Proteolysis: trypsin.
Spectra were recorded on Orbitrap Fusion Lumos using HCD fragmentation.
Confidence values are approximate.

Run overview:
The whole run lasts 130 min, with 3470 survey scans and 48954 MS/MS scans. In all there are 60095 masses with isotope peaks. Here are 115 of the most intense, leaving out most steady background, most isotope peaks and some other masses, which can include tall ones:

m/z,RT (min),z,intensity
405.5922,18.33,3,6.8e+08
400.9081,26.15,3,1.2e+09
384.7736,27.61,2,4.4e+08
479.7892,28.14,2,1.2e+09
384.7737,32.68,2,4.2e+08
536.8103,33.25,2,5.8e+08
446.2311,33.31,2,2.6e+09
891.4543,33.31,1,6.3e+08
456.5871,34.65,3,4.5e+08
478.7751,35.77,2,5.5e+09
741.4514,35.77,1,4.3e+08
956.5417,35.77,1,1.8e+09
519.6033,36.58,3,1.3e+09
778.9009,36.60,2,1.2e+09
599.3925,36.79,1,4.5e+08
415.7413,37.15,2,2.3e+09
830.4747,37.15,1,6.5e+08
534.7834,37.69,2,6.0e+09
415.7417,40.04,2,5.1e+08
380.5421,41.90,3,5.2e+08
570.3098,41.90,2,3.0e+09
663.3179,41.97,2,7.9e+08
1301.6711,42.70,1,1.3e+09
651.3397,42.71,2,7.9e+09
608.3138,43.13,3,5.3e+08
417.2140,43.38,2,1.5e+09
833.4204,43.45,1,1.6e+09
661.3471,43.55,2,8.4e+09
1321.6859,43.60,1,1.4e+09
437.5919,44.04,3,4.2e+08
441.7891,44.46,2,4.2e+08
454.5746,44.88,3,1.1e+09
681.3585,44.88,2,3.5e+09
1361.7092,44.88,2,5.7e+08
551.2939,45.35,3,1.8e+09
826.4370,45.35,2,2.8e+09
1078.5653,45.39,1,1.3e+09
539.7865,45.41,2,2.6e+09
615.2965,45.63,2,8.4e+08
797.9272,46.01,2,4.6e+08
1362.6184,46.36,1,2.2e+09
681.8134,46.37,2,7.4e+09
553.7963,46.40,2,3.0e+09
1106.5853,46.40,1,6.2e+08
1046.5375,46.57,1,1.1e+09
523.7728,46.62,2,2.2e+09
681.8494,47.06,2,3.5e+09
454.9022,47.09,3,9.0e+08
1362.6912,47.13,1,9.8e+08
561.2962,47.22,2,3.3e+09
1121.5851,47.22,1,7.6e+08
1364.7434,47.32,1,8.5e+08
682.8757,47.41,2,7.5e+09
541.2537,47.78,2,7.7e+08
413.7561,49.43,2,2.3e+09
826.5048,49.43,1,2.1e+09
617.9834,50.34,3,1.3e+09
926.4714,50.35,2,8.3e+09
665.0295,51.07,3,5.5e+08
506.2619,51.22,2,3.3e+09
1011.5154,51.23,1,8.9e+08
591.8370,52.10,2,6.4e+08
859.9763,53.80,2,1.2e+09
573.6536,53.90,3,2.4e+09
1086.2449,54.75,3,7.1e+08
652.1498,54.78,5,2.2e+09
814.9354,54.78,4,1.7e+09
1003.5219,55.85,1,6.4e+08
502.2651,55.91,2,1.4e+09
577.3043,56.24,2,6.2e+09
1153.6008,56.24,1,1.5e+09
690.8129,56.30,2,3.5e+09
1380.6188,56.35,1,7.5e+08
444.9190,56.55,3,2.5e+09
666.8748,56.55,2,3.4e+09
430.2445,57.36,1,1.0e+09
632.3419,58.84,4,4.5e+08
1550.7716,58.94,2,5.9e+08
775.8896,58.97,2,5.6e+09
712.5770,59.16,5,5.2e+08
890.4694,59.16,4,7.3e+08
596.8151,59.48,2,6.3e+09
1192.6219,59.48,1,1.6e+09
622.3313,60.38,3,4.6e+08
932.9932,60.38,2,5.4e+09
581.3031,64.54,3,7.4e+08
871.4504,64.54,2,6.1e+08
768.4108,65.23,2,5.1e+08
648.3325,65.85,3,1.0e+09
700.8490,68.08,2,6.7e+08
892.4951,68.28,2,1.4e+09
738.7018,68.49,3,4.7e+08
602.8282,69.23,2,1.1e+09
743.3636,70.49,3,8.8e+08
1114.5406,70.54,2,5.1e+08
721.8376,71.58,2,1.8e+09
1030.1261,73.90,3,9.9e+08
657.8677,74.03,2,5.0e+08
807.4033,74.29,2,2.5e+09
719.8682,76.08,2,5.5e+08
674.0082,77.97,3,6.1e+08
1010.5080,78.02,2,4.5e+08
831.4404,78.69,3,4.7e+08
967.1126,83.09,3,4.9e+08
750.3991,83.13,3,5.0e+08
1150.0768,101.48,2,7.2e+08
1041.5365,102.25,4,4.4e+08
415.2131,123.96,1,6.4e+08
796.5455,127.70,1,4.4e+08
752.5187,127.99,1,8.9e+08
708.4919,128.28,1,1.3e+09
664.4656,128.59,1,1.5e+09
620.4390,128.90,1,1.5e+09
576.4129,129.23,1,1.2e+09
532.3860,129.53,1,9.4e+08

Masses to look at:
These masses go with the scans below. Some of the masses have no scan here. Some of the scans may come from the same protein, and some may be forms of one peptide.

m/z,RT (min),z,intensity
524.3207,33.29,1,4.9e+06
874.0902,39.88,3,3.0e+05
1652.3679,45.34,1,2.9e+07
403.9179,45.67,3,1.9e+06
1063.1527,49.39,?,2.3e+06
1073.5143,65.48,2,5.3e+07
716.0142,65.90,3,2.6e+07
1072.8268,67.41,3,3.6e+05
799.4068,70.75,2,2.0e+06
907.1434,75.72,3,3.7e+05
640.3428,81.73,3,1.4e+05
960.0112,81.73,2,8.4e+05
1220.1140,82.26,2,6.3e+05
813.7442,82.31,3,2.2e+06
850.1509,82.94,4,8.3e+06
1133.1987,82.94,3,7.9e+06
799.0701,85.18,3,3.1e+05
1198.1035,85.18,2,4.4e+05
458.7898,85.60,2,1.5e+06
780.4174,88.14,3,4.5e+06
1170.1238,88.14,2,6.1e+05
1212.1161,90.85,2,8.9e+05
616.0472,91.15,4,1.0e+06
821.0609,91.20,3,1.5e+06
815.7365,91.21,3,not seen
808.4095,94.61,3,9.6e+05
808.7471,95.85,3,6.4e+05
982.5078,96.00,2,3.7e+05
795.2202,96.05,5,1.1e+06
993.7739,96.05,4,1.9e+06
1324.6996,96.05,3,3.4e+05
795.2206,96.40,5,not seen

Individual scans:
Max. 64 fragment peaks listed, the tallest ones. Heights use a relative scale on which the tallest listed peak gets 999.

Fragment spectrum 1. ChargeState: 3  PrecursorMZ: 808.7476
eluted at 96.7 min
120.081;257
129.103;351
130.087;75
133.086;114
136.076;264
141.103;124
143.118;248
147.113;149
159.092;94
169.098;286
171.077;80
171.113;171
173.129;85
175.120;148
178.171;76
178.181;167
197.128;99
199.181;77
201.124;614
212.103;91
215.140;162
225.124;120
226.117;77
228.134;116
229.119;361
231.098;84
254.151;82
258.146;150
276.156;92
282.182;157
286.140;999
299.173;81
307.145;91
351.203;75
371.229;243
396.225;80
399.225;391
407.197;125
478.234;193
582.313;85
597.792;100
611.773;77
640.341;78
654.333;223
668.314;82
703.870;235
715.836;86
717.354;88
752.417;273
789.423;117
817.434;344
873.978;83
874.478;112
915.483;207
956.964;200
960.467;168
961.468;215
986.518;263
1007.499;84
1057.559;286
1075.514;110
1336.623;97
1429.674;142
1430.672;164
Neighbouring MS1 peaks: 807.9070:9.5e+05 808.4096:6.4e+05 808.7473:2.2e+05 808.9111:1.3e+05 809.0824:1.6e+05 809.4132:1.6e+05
Candidates: {"DIGLIPAINSPGHMDAMLVAMEK via the M+1 peak": 0.70, "DIGLIPAIN(deam)SPGHMDAMLVAMEK": 0.15}
What each peak is, assuming the first: y1-H2O 129.103, y1-NH3 130.087, y1 147.113, a2 201.124, b2 229.119, a3 258.146, y2 276.156, int. IPA 282.182, b3 286.140, int. AIN 299.173, a4 371.229, int. PAIN 396.225, b4 399.225, y3 407.197, y4 478.234, y9 1007.499, y13 1429.674, y13 iso1 1430.672

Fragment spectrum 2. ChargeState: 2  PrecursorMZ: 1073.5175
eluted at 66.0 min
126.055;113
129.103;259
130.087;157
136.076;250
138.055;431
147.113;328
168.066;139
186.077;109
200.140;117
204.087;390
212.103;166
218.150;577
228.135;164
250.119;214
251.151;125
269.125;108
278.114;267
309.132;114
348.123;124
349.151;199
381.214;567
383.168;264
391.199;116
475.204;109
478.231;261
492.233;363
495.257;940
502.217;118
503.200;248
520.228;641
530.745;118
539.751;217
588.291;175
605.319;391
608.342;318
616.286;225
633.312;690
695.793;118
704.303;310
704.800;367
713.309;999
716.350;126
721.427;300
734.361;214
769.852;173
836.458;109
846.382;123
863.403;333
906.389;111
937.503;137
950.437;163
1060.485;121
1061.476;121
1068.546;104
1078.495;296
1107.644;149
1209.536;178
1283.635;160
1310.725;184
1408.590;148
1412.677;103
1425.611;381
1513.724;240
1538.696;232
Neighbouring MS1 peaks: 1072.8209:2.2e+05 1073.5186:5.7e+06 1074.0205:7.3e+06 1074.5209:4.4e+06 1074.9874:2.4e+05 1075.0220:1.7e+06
Candidates: {"PNGNHLTESQMTDLINYAK": 0.99}
What each peak is: y1-H2O 129.103, y1-NH3 130.087, Y immonium 136.076, y1 147.113, y2-H2O 200.140, b2 212.103, y2 218.150, int. IN 228.135, int. NY-CO 250.119, int. HL 251.151, b3 269.125, int. NY 278.114, int. GNH 309.132, int. MTD 348.123, int. NYA 349.151, y3 381.214, b4 383.168, int. INY 391.199, y4-NH3 478.231, a5 492.233, y4 495.257, b5-H2O 502.217, b5-NH3 503.200, b5 520.228, b10-H2O 2+ 530.745, b10 2+ 539.751, a6 605.319, y5 608.342, b6-NH3 616.286, b6 633.312, b13-H2O 2+ 704.303, b13-NH3 2+ 704.800, b13 2+ 713.309, b7-H2O 716.350, y6 721.427, b7 734.361, b14 2+ 769.852, y7 836.458, b8-NH3 846.382, b8 863.403, y8 937.503, b9 950.437, b10-H2O 1060.485, b10-NH3 1061.476, y9 1068.546, b10 1078.495, b11 1209.536, y11 1283.635, b13-NH3 1408.590, y12 1412.677, b13 1425.611, y13 1513.724, b14 1538.696

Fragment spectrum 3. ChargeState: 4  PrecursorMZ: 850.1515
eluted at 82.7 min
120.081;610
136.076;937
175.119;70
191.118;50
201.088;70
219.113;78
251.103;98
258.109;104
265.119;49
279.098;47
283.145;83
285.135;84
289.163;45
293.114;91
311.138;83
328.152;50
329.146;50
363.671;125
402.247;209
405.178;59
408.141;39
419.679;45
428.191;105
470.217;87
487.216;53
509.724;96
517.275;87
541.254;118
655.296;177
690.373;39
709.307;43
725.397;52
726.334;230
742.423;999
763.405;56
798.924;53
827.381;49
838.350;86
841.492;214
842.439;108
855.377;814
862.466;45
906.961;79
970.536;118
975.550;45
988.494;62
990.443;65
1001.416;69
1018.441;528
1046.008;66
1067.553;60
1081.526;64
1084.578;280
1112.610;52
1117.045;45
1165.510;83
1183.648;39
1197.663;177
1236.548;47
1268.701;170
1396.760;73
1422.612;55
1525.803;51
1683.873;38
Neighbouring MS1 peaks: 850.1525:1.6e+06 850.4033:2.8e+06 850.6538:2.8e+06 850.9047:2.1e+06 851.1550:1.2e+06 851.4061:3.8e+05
Candidates: {"HFANANAEYFAADYESAEQALNEVPKDLNR": 0.99}
What each peak is: F immonium 120.081, Y immonium 136.076, y1 175.119, int. FA-CO 191.118, int. AE 201.088, int. FA 219.113, int. DY-CO 251.103, int. EQ 258.109, int. EY-CO 265.119, int. DY 279.098, int. YF-CO 283.145, b2 285.135, y2 289.163, int. EY 293.114, int. YF 311.138, b6 2+ 328.152, int. AEQ 329.146, b7 2+ 363.671, y3 402.247, int. FAAD 405.178, int. DYE 408.141, b8-NH3 2+ 419.679, b8 2+ 428.191, b4 470.217, b9 2+ 509.724, y4 517.275, b5 541.254, b6 655.296, y12-NH3 2+ 690.373, b7-NH3 709.307, y6-NH3 725.397, b7 726.334, y6 742.423, y13 2+ 763.405, y14 2+ 798.924, a8 827.381, b8-NH3 838.350, y7 841.492, y15 2+ 842.439, b8 855.377, y16 2+ 906.961, y8 970.536, y17 2+ 988.494, a9 990.443, b18 2+ 1001.416, b9 1018.441, y18 2+ 1046.008, y9-NH3 1067.553, y19 2+ 1081.526, y9 1084.578, y20 2+ 1117.045, b10 1165.510, y10 1197.663, b11 1236.548, y11 1268.701, y12 1396.760, b13 1422.612, y13 1525.803, y15 1683.873

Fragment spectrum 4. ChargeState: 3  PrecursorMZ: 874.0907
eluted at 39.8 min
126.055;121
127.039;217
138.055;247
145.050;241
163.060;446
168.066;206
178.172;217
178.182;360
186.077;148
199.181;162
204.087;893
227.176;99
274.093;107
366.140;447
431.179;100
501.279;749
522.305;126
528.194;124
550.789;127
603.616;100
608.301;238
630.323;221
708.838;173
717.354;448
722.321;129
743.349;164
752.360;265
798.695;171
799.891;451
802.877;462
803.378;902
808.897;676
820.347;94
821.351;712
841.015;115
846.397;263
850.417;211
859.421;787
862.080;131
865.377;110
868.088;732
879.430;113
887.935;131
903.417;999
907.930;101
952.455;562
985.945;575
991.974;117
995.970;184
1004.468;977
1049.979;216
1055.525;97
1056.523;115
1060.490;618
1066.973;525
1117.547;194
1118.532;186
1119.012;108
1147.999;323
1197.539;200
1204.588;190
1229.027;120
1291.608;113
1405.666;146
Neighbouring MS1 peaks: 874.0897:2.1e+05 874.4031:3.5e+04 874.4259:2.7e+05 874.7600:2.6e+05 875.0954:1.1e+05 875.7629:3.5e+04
Candidates: unidentified

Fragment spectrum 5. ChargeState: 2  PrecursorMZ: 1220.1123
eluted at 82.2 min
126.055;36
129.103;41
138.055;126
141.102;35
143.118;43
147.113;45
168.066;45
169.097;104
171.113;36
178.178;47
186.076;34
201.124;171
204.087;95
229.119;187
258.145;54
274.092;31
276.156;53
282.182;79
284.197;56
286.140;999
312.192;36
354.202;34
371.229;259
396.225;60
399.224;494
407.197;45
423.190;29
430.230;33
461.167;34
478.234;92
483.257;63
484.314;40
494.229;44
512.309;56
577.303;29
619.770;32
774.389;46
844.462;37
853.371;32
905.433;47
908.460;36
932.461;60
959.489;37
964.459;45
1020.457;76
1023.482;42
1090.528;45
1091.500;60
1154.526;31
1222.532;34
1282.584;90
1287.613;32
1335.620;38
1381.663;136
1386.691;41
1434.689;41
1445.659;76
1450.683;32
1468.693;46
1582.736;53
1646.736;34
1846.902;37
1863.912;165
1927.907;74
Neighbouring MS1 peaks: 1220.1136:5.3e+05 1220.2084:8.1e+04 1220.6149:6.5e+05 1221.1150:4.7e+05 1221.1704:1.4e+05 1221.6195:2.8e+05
Candidates: {"DIGLIPAINSPGHMDAM(ox)LVAMEK": 0.98}
What each peak is: y1-H2O 129.103, int. PA-CO 141.102, int. IG-CO 143.118, y1 147.113, int. PA 169.097, int. IG 171.113, a2 201.124, b2 229.119, a3 258.145, y2 276.156, int. IPA 282.182, int. IGL 284.197, b3 286.140, a4 371.229, int. PAIN 396.225, b4 399.224, y3 407.197, y4 478.234, int. PAINS 483.257, a5 484.314, b5 512.309, y5 577.303, y8-CH4SO 844.462, y8 908.460, y18-CH4SO 2+ 932.461, y9-CH4SO 959.489, y18 2+ 964.459, y9 1023.482, y10-CH4SO 1090.528, y10 1154.526, y13-CH4SO 1381.663, y13 1445.659, y14-CH4SO 1468.693, y15-CH4SO 1582.736, y15 1646.736, y18-CH4SO 1863.912, y18 1927.907

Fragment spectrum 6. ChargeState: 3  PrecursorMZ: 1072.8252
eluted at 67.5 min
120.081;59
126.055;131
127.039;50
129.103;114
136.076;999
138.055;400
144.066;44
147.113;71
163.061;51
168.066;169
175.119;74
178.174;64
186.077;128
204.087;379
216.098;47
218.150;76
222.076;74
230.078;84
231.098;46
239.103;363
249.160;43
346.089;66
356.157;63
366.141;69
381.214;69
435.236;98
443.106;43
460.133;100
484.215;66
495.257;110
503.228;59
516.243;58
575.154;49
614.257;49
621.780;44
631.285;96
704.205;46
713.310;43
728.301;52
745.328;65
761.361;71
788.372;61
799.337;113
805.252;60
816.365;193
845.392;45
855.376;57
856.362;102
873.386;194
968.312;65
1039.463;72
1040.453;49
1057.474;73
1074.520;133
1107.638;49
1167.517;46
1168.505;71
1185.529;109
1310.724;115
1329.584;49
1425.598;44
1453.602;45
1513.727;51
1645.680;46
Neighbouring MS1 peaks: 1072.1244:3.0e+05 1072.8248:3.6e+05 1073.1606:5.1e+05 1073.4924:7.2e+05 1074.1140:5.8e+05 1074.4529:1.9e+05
Compared with scan 2, the neutral mass is about 1070.43 Da heavier. Shared peaks include scan 2's y1, y2, y3, y4 and y13. Moved by the same mass: that scan's b4 to 1453.602 (b13 here).
Candidates: {"KGTNDYYNDPNGNHLTESQMTDLINYAK": 0.90}
What each peak is: y1-H2O 129.103, Y immonium 136.076, y1 147.113, y2 218.150, y3 381.214, y4 495.257, b5 516.243, a13 1425.598, b13 1453.602, y13 1513.727

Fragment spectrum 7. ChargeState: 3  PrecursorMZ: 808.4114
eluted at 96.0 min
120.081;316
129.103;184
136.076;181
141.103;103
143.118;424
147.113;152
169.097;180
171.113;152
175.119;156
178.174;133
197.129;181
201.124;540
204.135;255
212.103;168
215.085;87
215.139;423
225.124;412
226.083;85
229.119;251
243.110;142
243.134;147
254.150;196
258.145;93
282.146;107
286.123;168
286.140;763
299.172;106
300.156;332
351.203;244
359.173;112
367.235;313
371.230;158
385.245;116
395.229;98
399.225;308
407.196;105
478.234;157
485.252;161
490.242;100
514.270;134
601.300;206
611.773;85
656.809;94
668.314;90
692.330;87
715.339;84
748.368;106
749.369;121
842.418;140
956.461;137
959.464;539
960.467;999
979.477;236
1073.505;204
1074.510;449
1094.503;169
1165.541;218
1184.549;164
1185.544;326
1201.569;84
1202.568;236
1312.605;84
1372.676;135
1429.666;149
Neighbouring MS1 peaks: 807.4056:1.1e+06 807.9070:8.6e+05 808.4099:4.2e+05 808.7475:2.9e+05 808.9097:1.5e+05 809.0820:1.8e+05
Relative to scan 5, the neutral mass is about 16.00 Da lighter. Shared peaks include that scan's b2, b3, b4, y1, y3 and y4. Moved by the same mass, divided by the ion's charge: that scan's y13 to 1429.666, y18 2+ to 956.461.
Candidates: {"DIGLIPAINSPGHMDAMLVAMEK": 0.90}
What each peak is: y1-H2O 129.103, y1 147.113, a2 201.124, b2 229.119, a3 258.145, b3 286.140, int. AIN 299.172, a4 371.230, b4 399.225, y3 407.196, y4 478.234, y13 2+ 715.339, y18 2+ 956.461, y13 1429.666
Apparently also in the isolation window: ELGIQNPNFSYFGK, 2+, precursor 807.41. Ions: y2 204.135, b2 243.134, b3 300.156, y3 351.203, y4 514.270, y5 601.300, y6 748.368, y8 959.464, y9 1073.505, y10 1201.569

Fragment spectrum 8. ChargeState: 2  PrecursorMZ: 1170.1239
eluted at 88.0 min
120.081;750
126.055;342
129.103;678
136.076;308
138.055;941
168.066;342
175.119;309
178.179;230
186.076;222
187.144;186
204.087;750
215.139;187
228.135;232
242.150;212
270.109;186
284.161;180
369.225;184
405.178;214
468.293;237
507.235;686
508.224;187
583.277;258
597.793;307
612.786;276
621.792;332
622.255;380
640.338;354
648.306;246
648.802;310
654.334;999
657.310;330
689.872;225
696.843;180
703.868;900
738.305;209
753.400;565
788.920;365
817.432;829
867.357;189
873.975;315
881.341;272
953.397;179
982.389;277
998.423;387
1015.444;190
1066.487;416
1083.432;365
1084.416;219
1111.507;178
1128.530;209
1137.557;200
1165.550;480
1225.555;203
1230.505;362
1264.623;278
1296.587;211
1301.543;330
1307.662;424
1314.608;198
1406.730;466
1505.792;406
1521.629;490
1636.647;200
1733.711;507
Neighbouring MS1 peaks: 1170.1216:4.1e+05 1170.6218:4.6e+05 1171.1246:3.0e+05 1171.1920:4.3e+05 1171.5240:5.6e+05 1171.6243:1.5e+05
Candidates: {"KLPETGTHDSAGLVVAGLMSTLAA": 0.90}
What each peak is: int. VAG 228.135, int. AGL 242.150, b12 2+ 597.793, b13 2+ 654.334, b14 2+ 703.868, b15 2+ 753.400, b16 2+ 788.920, b17 2+ 817.432, b18 2+ 873.975, b11 1137.557, b13 1307.662, b14 1406.730, b15 1505.792

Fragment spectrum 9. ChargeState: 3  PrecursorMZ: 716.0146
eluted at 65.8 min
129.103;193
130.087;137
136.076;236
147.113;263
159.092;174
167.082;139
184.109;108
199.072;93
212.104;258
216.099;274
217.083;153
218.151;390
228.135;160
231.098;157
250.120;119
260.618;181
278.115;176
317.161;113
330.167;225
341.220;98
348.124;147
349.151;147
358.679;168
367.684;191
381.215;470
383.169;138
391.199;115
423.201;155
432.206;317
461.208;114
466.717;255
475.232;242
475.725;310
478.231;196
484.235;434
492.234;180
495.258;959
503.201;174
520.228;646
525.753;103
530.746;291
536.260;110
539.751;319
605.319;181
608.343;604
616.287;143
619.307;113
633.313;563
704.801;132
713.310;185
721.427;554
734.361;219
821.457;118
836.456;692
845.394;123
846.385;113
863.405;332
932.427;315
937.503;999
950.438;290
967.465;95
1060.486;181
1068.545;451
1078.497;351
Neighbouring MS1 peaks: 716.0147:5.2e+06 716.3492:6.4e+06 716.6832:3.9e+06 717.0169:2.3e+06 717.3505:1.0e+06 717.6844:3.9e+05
The same neutral mass as scan 2, in a different charge state and at about the same time. Shared peaks include that scan's y2, y3, y4, y5, y6, y7, y8 and y9.
Candidates: {"PNGNHLTESQMTDLINYAK": 0.99}
What each peak is: y1-H2O 129.103, y1-NH3 130.087, Y immonium 136.076, y1 147.113, a2 184.109, int. ES-H2O 199.072, b2 212.104, int. SQ 216.099, int. ES 217.083, y2 218.151, int. IN 228.135, int. TE 231.098, int. NY-CO 250.120, b5 2+ 260.618, int. NY 278.115, b6 2+ 317.161, int. TDL 330.167, int. LIN 341.220, int. MTD 348.124, int. NYA 349.151, b7-H2O 2+ 358.679, b7 2+ 367.684, y3 381.215, b4 383.169, int. INY 391.199, b8-H2O 2+ 423.201, b8 2+ 432.206, int. MTDL 461.208, b9-H2O 2+ 466.717, b9 2+ 475.725, y4-NH3 478.231, a5 492.234, y4 495.258, b5-NH3 503.201, b5 520.228, b10-H2O 2+ 530.746, b10 2+ 539.751, a6 605.319, y5 608.343, b6-NH3 616.287, b6 633.313, b13-NH3 2+ 704.801, b13 2+ 713.310, y6 721.427, b7 734.361, y7 836.456, b8-H2O 845.394, b8-NH3 846.385, b8 863.405, b9-H2O 932.427, y8 937.503, b9 950.438, b10-H2O 1060.486, y9 1068.545, b10 1078.497

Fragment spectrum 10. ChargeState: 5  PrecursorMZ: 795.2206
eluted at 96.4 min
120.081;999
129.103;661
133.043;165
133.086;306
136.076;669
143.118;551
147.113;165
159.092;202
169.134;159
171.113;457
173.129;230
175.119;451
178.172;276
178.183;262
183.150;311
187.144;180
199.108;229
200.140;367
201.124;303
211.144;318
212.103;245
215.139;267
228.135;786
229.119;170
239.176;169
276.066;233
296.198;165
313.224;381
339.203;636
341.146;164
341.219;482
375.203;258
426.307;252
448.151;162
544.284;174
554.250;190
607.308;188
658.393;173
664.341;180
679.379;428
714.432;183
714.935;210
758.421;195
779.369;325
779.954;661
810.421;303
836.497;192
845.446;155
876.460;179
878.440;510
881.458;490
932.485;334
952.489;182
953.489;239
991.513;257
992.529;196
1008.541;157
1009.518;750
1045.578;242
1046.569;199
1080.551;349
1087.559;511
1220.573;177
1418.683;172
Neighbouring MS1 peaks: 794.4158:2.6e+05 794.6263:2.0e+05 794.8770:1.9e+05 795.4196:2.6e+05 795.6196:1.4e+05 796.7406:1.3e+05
Candidates: {"GIGLIPTVNSPGHMDAILNAMKELGIQNPNFSYFGKK": 0.60}
What each peak is: F immonium 120.081, y1-H2O 129.103, Y immonium 136.076, a2 143.118, y1 147.113, b2 171.113, a3 200.140, b3 228.135, a4 313.224, b4 341.219, y9 2+ 544.284, y7 876.460, y9 1087.559

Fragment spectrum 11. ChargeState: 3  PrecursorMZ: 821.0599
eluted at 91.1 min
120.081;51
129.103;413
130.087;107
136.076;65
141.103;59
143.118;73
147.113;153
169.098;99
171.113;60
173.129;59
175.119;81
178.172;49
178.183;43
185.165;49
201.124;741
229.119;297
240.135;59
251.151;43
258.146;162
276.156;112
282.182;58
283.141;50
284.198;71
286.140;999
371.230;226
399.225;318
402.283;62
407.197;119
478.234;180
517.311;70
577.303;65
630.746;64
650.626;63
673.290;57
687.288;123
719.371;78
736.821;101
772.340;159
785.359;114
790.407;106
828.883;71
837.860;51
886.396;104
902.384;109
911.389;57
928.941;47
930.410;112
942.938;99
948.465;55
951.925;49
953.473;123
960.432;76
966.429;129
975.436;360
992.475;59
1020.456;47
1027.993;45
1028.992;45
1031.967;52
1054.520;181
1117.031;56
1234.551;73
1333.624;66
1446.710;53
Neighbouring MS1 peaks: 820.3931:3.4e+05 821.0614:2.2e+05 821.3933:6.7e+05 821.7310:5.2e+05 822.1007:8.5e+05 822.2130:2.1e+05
Compared with scan 7, this peptide measures about 37.95 Da heavier. Recurring here: scan 7's b2, b3, b4, y1, y3 and y4. Shifted by that mass, divided by the ion's charge: scan 7's y18 2+ to 975.436.
Candidates: {"DIGLIPAINSPGHMDAMLVAMEK with a calcium ion in place of two protons (+37.947 Da); the site is not settled": 0.90}
What each peak is: y1-H2O 129.103, y1-NH3 130.087, int. PA-CO 141.103, int. IG-CO 143.118, y1 147.113, int. PA 169.098, int. IG 171.113, a2 201.124, b2 229.119, a3 258.146, y2 276.156, int. IPA 282.182, int. IGL 284.198, b3 286.140, a4 371.230, b4 399.225, y3 407.197, y4 478.234, y5 577.303, b15 2+ 785.359, b17 2+ 886.396, b18 2+ 942.938, y18-H2O 2+ 966.429, y18 2+ 975.436, b19 2+ 992.475, b20 2+ 1027.993, y21 2+ 1117.031

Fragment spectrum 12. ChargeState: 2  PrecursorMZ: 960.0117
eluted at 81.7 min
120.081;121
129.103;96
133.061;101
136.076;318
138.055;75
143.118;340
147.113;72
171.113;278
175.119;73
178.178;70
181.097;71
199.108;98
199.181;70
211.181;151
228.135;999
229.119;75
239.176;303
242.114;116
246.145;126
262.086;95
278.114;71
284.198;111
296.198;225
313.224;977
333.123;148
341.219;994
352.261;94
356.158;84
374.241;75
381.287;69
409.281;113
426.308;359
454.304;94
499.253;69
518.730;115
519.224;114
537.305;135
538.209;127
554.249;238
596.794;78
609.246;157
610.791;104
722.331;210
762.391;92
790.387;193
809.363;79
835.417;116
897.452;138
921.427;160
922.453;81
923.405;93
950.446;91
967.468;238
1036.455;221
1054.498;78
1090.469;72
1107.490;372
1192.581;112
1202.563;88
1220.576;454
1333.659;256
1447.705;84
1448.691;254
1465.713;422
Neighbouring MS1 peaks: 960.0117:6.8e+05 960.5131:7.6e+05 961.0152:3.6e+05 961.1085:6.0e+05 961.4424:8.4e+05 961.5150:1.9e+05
Candidates: {"GIGLIPTVNSPGHMDAILN": 0.90}
What each peak is: y1 133.061, a2 143.118, b2 171.113, b3 228.135, y2-NH3 229.119, int. SPG 242.114, y2 246.145, int. IGL 284.198, a4 313.224, b4 341.219, int. NSPG 356.158, a5 426.308, b5 454.304, int. PTVNS 499.253, int. PGHMD 538.209, int. PGHMDA 609.246, y9-NH3 950.446, y9 967.468, y10 1054.498, y14-H2O 1447.705, y14-NH3 1448.691, y14 1465.713

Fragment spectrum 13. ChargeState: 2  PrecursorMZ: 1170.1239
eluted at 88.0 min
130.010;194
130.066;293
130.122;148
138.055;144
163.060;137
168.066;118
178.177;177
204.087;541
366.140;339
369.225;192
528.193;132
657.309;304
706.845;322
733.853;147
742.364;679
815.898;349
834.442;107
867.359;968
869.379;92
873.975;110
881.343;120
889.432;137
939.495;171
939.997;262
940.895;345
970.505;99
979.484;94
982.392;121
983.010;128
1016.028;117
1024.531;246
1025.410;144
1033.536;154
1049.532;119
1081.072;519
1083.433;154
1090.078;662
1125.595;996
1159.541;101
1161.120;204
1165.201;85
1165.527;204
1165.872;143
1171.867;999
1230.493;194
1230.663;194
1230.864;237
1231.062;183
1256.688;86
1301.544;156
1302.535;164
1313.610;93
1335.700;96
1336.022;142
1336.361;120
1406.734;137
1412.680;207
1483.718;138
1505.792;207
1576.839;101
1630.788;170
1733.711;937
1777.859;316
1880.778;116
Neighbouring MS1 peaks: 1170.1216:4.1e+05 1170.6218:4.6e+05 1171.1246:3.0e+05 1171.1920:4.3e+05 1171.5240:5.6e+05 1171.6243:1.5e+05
The same precursor as scan 8 and at about the same time. Recurring here: that scan's b14, b15 and b18 2+.
Candidates: {"KLPETGTHDSAGLVVAGLMSTLAA": 0.90}
What each peak is: y9 834.442, b18 2+ 873.975, b19 2+ 939.495, b19 2+ iso1 939.997, b9 979.484, b20 2+ 983.010, b21-H2O 2+ 1024.531, b21 2+ 1033.536, y22 2+ 1049.532, b22-H2O 2+ 1081.072, b22 2+ 1090.078, b23 2+ 1125.595, prec-H2O 2+ 1161.120, b14 1406.734, b15 1505.792, b16 1576.839

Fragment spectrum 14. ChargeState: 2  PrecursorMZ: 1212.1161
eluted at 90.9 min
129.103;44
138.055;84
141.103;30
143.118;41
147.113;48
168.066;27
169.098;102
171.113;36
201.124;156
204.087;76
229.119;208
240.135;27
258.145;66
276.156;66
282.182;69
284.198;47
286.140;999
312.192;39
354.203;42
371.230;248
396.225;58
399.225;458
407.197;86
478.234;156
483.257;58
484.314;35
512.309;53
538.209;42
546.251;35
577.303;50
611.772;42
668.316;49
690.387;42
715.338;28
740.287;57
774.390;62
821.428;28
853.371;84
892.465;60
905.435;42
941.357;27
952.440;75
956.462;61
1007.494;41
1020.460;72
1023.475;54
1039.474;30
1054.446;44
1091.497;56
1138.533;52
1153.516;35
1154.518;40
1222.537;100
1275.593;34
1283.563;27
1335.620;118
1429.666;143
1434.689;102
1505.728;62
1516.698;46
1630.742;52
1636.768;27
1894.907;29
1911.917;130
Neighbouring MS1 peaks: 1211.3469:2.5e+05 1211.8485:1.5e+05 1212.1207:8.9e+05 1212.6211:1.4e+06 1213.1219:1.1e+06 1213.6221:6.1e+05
Same neutral mass as scan 7, in a different charge state, but 5 min earlier. The peaks in common include that scan's b3, b4, y1, y3, y4, y13, y13 2+ and y18 2+.
Candidates: {"DIGLIPAINSPGHMDAMLVAMEK": 0.99}
What each peak is: y1-H2O 129.103, int. PA-CO 141.103, int. IG-CO 143.118, y1 147.113, int. PA 169.098, int. IG 171.113, a2 201.124, b2 229.119, a3 258.145, y2 276.156, int. IPA 282.182, int. IGL 284.198, b3 286.140, a4 371.230, int. PAIN 396.225, b4 399.225, y3 407.197, y4 478.234, int. PAINS 483.257, a5 484.314, b5 512.309, int. PGHMD 538.209, y5 577.303, y6 690.387, y13 2+ 715.338, y7 821.428, y8 892.465, y18 2+ 956.462, y9 1007.494, y10 1138.533, y11 1275.593, y13 1429.666, y14 1516.698, y15 1630.742, y18 1911.917

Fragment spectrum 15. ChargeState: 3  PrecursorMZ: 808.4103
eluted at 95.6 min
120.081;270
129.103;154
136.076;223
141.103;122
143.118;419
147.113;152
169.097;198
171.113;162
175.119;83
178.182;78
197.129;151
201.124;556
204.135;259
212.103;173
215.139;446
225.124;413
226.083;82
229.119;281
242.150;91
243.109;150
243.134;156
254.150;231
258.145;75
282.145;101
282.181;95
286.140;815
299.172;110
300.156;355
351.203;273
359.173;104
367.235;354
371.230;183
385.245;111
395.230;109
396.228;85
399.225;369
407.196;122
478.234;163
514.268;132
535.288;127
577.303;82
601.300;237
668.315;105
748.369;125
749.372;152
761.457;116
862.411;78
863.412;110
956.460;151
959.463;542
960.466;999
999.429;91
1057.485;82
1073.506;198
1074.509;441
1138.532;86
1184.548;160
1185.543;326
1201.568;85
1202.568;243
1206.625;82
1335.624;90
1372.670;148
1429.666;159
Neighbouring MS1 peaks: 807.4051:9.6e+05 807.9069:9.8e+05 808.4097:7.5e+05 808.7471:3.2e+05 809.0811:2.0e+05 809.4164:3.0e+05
The same precursor as scan 7 and at about the same time. Recurring here: that scan's b2, b3, b4, y1, y3, y4, y13 and y18 2+.
Candidates: {"DIGLIPAINSPGHMDAMLVAMEK": 0.90}
What each peak is: y1-H2O 129.103, y1 147.113, a2 201.124, b2 229.119, a3 258.145, int. IPA 282.181, b3 286.140, int. AIN 299.172, a4 371.230, int. PAIN 396.228, b4 399.225, y3 407.196, y4 478.234, y5 577.303, y16-H2O 2+ 863.412, y18 2+ 956.460, y10 1138.532, y13 1429.666
Apparently also in the isolation window: ELGIQNPNFSYFGK, 2+, precursor 807.41. Ions: y2 204.135, b2 243.134, b3 300.156, y3 351.203, y4 514.268, y5 601.300, y6 748.369, y7 862.411, y8 959.463, y9 1073.506, y10 1201.568

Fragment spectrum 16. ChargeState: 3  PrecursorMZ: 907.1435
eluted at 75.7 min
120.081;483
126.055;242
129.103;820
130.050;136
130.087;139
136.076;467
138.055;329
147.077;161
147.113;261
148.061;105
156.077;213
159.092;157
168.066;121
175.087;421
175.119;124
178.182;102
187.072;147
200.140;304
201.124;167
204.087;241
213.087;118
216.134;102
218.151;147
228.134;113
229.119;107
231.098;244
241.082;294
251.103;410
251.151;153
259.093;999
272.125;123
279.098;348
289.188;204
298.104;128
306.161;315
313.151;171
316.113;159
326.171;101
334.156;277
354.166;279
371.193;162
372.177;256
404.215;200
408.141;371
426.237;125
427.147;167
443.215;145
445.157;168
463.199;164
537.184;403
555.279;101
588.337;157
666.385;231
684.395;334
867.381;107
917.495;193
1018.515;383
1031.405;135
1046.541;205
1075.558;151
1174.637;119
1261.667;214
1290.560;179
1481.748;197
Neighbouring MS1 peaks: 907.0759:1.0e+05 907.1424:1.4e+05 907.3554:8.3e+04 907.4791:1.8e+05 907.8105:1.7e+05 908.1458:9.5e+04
Candidates: {"EELAKIPTNLEGYSKESLEALDAAK": 0.99}
What each peak is: y1-H2O 129.103, y1-NH3 130.087, Y immonium 136.076, y1 147.113, y2-H2O 200.140, y2-NH3 201.124, y2 218.151, a2 231.098, b2-H2O 241.082, b2 259.093, y3 289.188, int. PTN 313.151, b3-H2O 354.166, int. ALDA 371.193, b3 372.177, y4 404.215, int. IPTN 426.237, b4 443.215, int. PTNLE 555.279, y6 588.337, b6-H2O 666.385, b6 684.395, y9 917.495, y19 2+ 1018.515, y10 1046.541, y11 1174.637, y12 1261.667, y14 1481.748

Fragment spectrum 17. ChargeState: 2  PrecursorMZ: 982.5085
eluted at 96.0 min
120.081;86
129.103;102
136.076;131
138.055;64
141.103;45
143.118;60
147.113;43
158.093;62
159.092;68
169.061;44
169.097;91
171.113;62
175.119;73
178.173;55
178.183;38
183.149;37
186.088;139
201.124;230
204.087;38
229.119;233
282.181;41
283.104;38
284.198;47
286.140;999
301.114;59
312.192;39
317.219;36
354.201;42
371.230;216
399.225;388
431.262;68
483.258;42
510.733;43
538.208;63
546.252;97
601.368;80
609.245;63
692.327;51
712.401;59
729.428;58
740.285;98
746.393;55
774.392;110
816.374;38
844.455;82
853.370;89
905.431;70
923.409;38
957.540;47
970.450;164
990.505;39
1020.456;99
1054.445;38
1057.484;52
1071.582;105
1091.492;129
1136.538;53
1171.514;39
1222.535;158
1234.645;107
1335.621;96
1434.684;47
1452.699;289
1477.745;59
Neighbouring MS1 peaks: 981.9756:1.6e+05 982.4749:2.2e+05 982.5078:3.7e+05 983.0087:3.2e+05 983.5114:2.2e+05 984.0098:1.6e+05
Compared with scan 15, the neutral mass is about 459.21 Da lighter. The peaks in common include scan 15's b2, b3 and b4. Shifted by that mass: scan 15's y13 to 970.450 (y9 here).
Candidates: {"DIGLIPAINSPGHMDAMLV": 0.90}
What each peak is: int. PA-CO 141.103, int. IG-CO 143.118, int. PA 169.097, int. IG 171.113, a2 201.124, b2 229.119, int. IPA 282.181, int. IGL 284.198, b3 286.140, a4 371.230, b4 399.225, int. PAINS 483.258, int. PGHMD 538.208, int. PGHMDA 609.245, y15-H2O 2+ 774.392, y7 816.374, y9 970.450, y10 1057.484, y14-H2O 1434.684, y14 1452.699

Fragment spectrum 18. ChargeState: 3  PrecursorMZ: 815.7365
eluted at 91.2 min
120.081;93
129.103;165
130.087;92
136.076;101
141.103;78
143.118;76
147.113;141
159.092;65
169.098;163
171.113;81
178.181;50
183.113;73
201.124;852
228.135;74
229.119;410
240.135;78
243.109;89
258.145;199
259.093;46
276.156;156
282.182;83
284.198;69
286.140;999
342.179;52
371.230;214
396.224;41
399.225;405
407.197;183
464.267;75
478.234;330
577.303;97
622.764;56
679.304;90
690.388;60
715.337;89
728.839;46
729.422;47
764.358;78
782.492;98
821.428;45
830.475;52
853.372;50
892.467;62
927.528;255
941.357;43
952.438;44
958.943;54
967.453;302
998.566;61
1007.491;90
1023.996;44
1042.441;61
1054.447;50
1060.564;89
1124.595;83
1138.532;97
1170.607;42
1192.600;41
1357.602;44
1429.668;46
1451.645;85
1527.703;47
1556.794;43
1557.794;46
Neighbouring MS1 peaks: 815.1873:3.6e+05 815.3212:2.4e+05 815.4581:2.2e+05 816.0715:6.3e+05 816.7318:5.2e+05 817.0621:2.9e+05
Candidates: no confident match

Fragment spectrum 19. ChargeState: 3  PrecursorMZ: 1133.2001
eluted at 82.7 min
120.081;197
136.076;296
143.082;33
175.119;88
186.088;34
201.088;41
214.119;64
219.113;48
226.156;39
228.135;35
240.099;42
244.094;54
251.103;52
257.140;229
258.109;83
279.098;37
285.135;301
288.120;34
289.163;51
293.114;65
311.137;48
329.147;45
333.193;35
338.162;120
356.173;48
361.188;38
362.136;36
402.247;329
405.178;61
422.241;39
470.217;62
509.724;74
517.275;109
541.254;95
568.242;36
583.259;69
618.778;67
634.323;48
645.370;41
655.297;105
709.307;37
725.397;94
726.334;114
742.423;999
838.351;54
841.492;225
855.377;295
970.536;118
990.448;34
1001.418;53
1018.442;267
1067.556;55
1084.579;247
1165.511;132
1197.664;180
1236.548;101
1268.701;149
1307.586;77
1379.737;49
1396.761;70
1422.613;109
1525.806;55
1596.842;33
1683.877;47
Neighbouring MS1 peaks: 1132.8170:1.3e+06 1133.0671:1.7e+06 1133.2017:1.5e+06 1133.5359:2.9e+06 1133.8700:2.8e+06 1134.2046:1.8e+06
Same neutral mass as scan 3, at another charge and at about the same time. Recurring here: scan 3's y7, y8, y9, y10, y11, y12, y13 and y15.
Candidates: {"HFANANAEYFAADYESAEQALNEVPKDLNR": 0.99}
What each peak is: F immonium 120.081, Y immonium 136.076, int. AA 143.082, y1 175.119, int. AN 186.088, int. AE 201.088, int. FA 219.113, int. PK 226.156, int. LN 228.135, int. EQ-H2O 240.099, int. NE 244.094, int. DY-CO 251.103, a2 257.140, int. EQ 258.109, int. DY 279.098, b2 285.135, int. ESA 288.120, y2 289.163, int. EY 293.114, int. AEQ-H2O 311.137, int. AEQ 329.147, b3-H2O 338.162, b3 356.173, y3 402.247, int. FAAD 405.178, b4 470.217, b9 2+ 509.724, y4 517.275, b5 541.254, b10 2+ 583.259, b11 2+ 618.778, y5 645.370, b6 655.297, b7-NH3 709.307, y6-NH3 725.397, b7 726.334, y6 742.423, b8-NH3 838.351, y7 841.492, b8 855.377, y8 970.536, a9 990.448, b18 2+ 1001.418, b9 1018.442, y9-NH3 1067.556, y9 1084.579, b10 1165.511, y10 1197.664, b11 1236.548, y11 1268.701, b12 1307.586, y12-NH3 1379.737, y12 1396.761, b13 1422.613, y13 1525.806, y14 1596.842, y15 1683.877

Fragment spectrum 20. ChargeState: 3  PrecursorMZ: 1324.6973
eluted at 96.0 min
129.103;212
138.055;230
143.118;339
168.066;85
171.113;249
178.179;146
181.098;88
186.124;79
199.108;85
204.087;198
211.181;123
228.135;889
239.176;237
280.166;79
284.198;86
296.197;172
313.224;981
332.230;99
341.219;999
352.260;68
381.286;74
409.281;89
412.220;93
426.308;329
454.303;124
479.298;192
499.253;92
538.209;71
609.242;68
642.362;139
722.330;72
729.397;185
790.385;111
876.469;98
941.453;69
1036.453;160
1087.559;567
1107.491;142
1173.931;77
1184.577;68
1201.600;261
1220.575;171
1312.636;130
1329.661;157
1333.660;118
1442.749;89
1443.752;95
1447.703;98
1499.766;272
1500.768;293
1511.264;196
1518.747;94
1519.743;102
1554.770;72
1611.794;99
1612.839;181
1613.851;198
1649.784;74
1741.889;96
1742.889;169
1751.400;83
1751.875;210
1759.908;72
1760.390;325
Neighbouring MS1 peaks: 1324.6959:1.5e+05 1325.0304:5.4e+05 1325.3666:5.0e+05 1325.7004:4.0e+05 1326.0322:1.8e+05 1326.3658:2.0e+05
Relative to scan 12, this peptide measures about 2053.06 Da heavier. Shared peaks include that scan's b2, b3, b4 and b5.
Candidates: {"GIGLIPTVNSPGHMDAILNAMKELGIQNPNFSYFGKK": 0.90}
What each peak is: y1-H2O 129.103, a2 143.118, b2 171.113, int. PT-H2O 181.098, int. GK 186.124, int. PT 199.108, b3 228.135, int. IGL 284.198, a4 313.224, y3 332.230, b4 341.219, int. PTVN 412.220, a5 426.308, b5 454.303, y4 479.298, int. PTVNS 499.253, int. PGHMD 538.209, int. PGHMDA 609.242, y5 642.362, y6 729.397, y7 876.469, y9 1087.559, y10-NH3 1184.577, y10 1201.600, y11-NH3 1312.636, y11 1329.661, y12 1442.749, y12 iso1 1443.752, y13 1499.766, y13 iso1 1500.768, y14 1612.839, y14 iso1 1613.851, y15 1741.889, y15 iso1 1742.889

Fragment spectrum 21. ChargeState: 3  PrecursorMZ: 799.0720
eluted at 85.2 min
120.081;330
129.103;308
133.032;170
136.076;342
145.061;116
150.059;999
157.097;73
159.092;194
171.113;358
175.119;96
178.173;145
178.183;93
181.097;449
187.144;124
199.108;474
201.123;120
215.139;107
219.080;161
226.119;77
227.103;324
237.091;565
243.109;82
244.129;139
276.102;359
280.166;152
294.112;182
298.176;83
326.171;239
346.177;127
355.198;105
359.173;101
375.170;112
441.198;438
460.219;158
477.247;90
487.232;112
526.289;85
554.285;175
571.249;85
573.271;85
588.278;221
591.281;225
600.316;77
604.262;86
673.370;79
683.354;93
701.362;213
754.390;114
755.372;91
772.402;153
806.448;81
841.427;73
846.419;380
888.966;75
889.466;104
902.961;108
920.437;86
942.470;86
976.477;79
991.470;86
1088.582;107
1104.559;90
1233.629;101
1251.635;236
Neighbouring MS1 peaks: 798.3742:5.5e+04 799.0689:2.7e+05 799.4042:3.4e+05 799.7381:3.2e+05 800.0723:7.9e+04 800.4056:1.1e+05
Candidates: {"TPFNQLASTKYPEVDLPTVGSM": 0.99}
What each peak is: F immonium 120.081, int. VG-CO 129.103, Y immonium 136.076, int. GS 145.061, y1 150.059, int. VG 157.097, a2 171.113, b2-H2O 181.097, b2 199.108, int. TV 201.123, y2-H2O 219.080, int. VGS-H2O 226.119, int. PE 227.103, y2 237.091, int. NQ 243.109, int. VGS 244.129, y3-H2O 276.102, int. PTV-H2O 280.166, y3 294.112, int. PTV 298.176, int. PEV 326.171, b3 346.177, int. PTVG 355.198, int. PFN 359.173, y4-H2O 375.170, int. PEVD 441.198, b4 460.219, int. PFNQ 487.232, int. PEVDL 554.285, b5-NH3 571.249, y6-H2O 573.271, b5 588.278, y6 591.281, int. PFNQL 600.316, a6 673.370, b6-H2O 683.354, b6 701.362, b7-H2O 754.390, b7-NH3 755.372, b7 772.402, b8-H2O 841.427, b15 2+ 846.419, b16 2+ 902.961, b9-H2O 942.470, b10 1088.582, b11-H2O 1233.629, b11 1251.635

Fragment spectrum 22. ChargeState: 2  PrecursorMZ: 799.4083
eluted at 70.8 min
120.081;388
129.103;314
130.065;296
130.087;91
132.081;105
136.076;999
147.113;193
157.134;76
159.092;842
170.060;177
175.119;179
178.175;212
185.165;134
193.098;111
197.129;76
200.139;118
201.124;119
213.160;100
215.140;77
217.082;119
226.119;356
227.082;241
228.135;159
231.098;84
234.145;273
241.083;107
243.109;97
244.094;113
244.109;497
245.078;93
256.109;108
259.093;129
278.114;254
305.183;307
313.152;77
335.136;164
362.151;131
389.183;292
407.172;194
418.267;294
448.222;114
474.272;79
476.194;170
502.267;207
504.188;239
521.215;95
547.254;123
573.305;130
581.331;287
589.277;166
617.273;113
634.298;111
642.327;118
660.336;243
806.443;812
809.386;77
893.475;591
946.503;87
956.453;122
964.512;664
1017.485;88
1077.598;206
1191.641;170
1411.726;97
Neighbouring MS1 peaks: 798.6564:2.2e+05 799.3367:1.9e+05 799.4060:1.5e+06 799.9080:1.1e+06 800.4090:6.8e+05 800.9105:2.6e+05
Candidates: {"WGYNLASPQYLASK": 0.99}
What each peak is: y1-H2O 129.103, y1-NH3 130.087, Y immonium 136.076, y1 147.113, W immonium 159.092, int. NL-CO 200.139, int. PQ 226.119, int. NL 228.135, y2 234.145, b2 244.109, int. YN 278.114, y3 305.183, int. SPQ 313.152, int. GYN 335.136, int. PQY 389.183, b3 407.172, y4 418.267, int. GYNL 448.222, int. PQYL 502.267, b4-NH3 504.188, b4 521.215, int. PQYLA 573.305, y5 581.331, b5-NH3 617.273, b5 634.298, int. PQYLAS 660.336, y7 806.443, y8 893.475, y9-H2O 946.503, y9 964.512, b9 1017.485, y10 1077.598, y11 1191.641, y13 1411.726

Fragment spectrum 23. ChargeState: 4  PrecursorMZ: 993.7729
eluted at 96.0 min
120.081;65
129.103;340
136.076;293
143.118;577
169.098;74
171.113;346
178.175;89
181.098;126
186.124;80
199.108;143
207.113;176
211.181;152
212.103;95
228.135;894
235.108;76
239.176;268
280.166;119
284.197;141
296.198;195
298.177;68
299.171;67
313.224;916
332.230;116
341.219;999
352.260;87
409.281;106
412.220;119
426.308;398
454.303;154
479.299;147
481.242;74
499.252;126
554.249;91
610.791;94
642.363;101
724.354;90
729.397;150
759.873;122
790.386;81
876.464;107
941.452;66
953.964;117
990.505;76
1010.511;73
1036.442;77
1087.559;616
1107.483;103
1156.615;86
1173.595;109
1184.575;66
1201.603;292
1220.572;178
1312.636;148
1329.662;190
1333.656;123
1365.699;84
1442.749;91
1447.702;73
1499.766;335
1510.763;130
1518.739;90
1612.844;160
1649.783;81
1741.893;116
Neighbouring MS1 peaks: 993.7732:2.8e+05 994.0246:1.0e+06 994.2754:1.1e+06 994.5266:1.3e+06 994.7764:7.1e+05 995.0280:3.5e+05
The same neutral mass as scan 20, in a different charge state and at about the same time. Recurring here: that scan's y7, y9, y10, y11, y12, y13, y14 and y15.
Candidates: {"GIGLIPTVNSPGHMDAILNAMKELGIQNPNFSYFGKK": 0.99}
What each peak is: F immonium 120.081, y1-H2O 129.103, Y immonium 136.076, a2 143.118, b2 171.113, int. PT-H2O 181.098, int. GK 186.124, int. PT 199.108, int. FS-CO 207.113, int. NP 212.103, b3 228.135, int. FS 235.108, int. PTV-H2O 280.166, int. IGL 284.197, int. PTV 298.177, int. LNA 299.171, a4 313.224, y3 332.230, b4 341.219, int. PTVN 412.220, a5 426.308, b5 454.303, y4 479.299, int. PTVNS 499.252, y5 642.363, y6 729.397, y7 876.464, y8 990.505, y9 1087.559, y32 3+ 1173.595, y10-NH3 1184.575, y10 1201.603, y11-NH3 1312.636, y11 1329.662, y12 1442.749, y13 1499.766, y27 2+ 1510.763, y14 1612.844, y15 1741.893

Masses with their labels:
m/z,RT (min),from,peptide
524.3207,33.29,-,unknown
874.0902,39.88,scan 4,unknown
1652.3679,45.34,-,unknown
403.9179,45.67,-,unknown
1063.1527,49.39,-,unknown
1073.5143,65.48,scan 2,PNGNHLTESQMTDLINYAK
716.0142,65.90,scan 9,PNGNHLTESQMTDLINYAK
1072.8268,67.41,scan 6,KGTNDYYNDPNGNHLTESQMTDLINYAK
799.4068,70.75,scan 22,WGYNLASPQYLASK
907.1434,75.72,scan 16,EELAKIPTNLEGYSKESLEALDAAK
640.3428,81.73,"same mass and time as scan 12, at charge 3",GIGLIPTVNSPGHMDAILN
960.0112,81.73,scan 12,GIGLIPTVNSPGHMDAILN
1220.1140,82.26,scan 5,DIGLIPAINSPGHMDAM(ox)LVAMEK
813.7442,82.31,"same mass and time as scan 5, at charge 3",DIGLIPAINSPGHMDAM(ox)LVAMEK
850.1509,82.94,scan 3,HFANANAEYFAADYESAEQALNEVPKDLNR
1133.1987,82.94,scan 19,HFANANAEYFAADYESAEQALNEVPKDLNR
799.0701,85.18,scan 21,TPFNQLASTKYPEVDLPTVGSM
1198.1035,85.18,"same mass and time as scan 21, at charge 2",TPFNQLASTKYPEVDLPTVGSM
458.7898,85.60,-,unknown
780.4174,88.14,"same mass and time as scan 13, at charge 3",KLPETGTHDSAGLVVAGLMSTLAA
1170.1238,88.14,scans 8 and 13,KLPETGTHDSAGLVVAGLMSTLAA
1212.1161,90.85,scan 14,DIGLIPAINSPGHMDAMLVAMEK
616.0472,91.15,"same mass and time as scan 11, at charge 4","DIGLIPAINSPGHMDAMLVAMEK and a calcium ion in place of two protons (+37.947 Da), position not fixed by the fragments"
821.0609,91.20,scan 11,DIGLIPAINSPGHMDAMLVAMEK + a calcium ion in place of two protons (+37.947 Da) (site open)
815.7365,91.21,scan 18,unknown
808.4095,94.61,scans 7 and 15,DIGLIPAINSPGHMDAMLVAMEK
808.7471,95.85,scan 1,DIGLIPAINSPGHMDAMLVAMEK via the M+1 peak (uncertain)
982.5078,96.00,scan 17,DIGLIPAINSPGHMDAMLV
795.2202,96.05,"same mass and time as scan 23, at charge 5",GIGLIPTVNSPGHMDAILNAMKELGIQNPNFSYFGKK
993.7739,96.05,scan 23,GIGLIPTVNSPGHMDAILNAMKELGIQNPNFSYFGKK
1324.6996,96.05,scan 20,GIGLIPTVNSPGHMDAILNAMKELGIQNPNFSYFGKK
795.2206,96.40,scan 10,GIGLIPTVNSPGHMDAILNAMKELGIQNPNFSYFGKK (uncertain)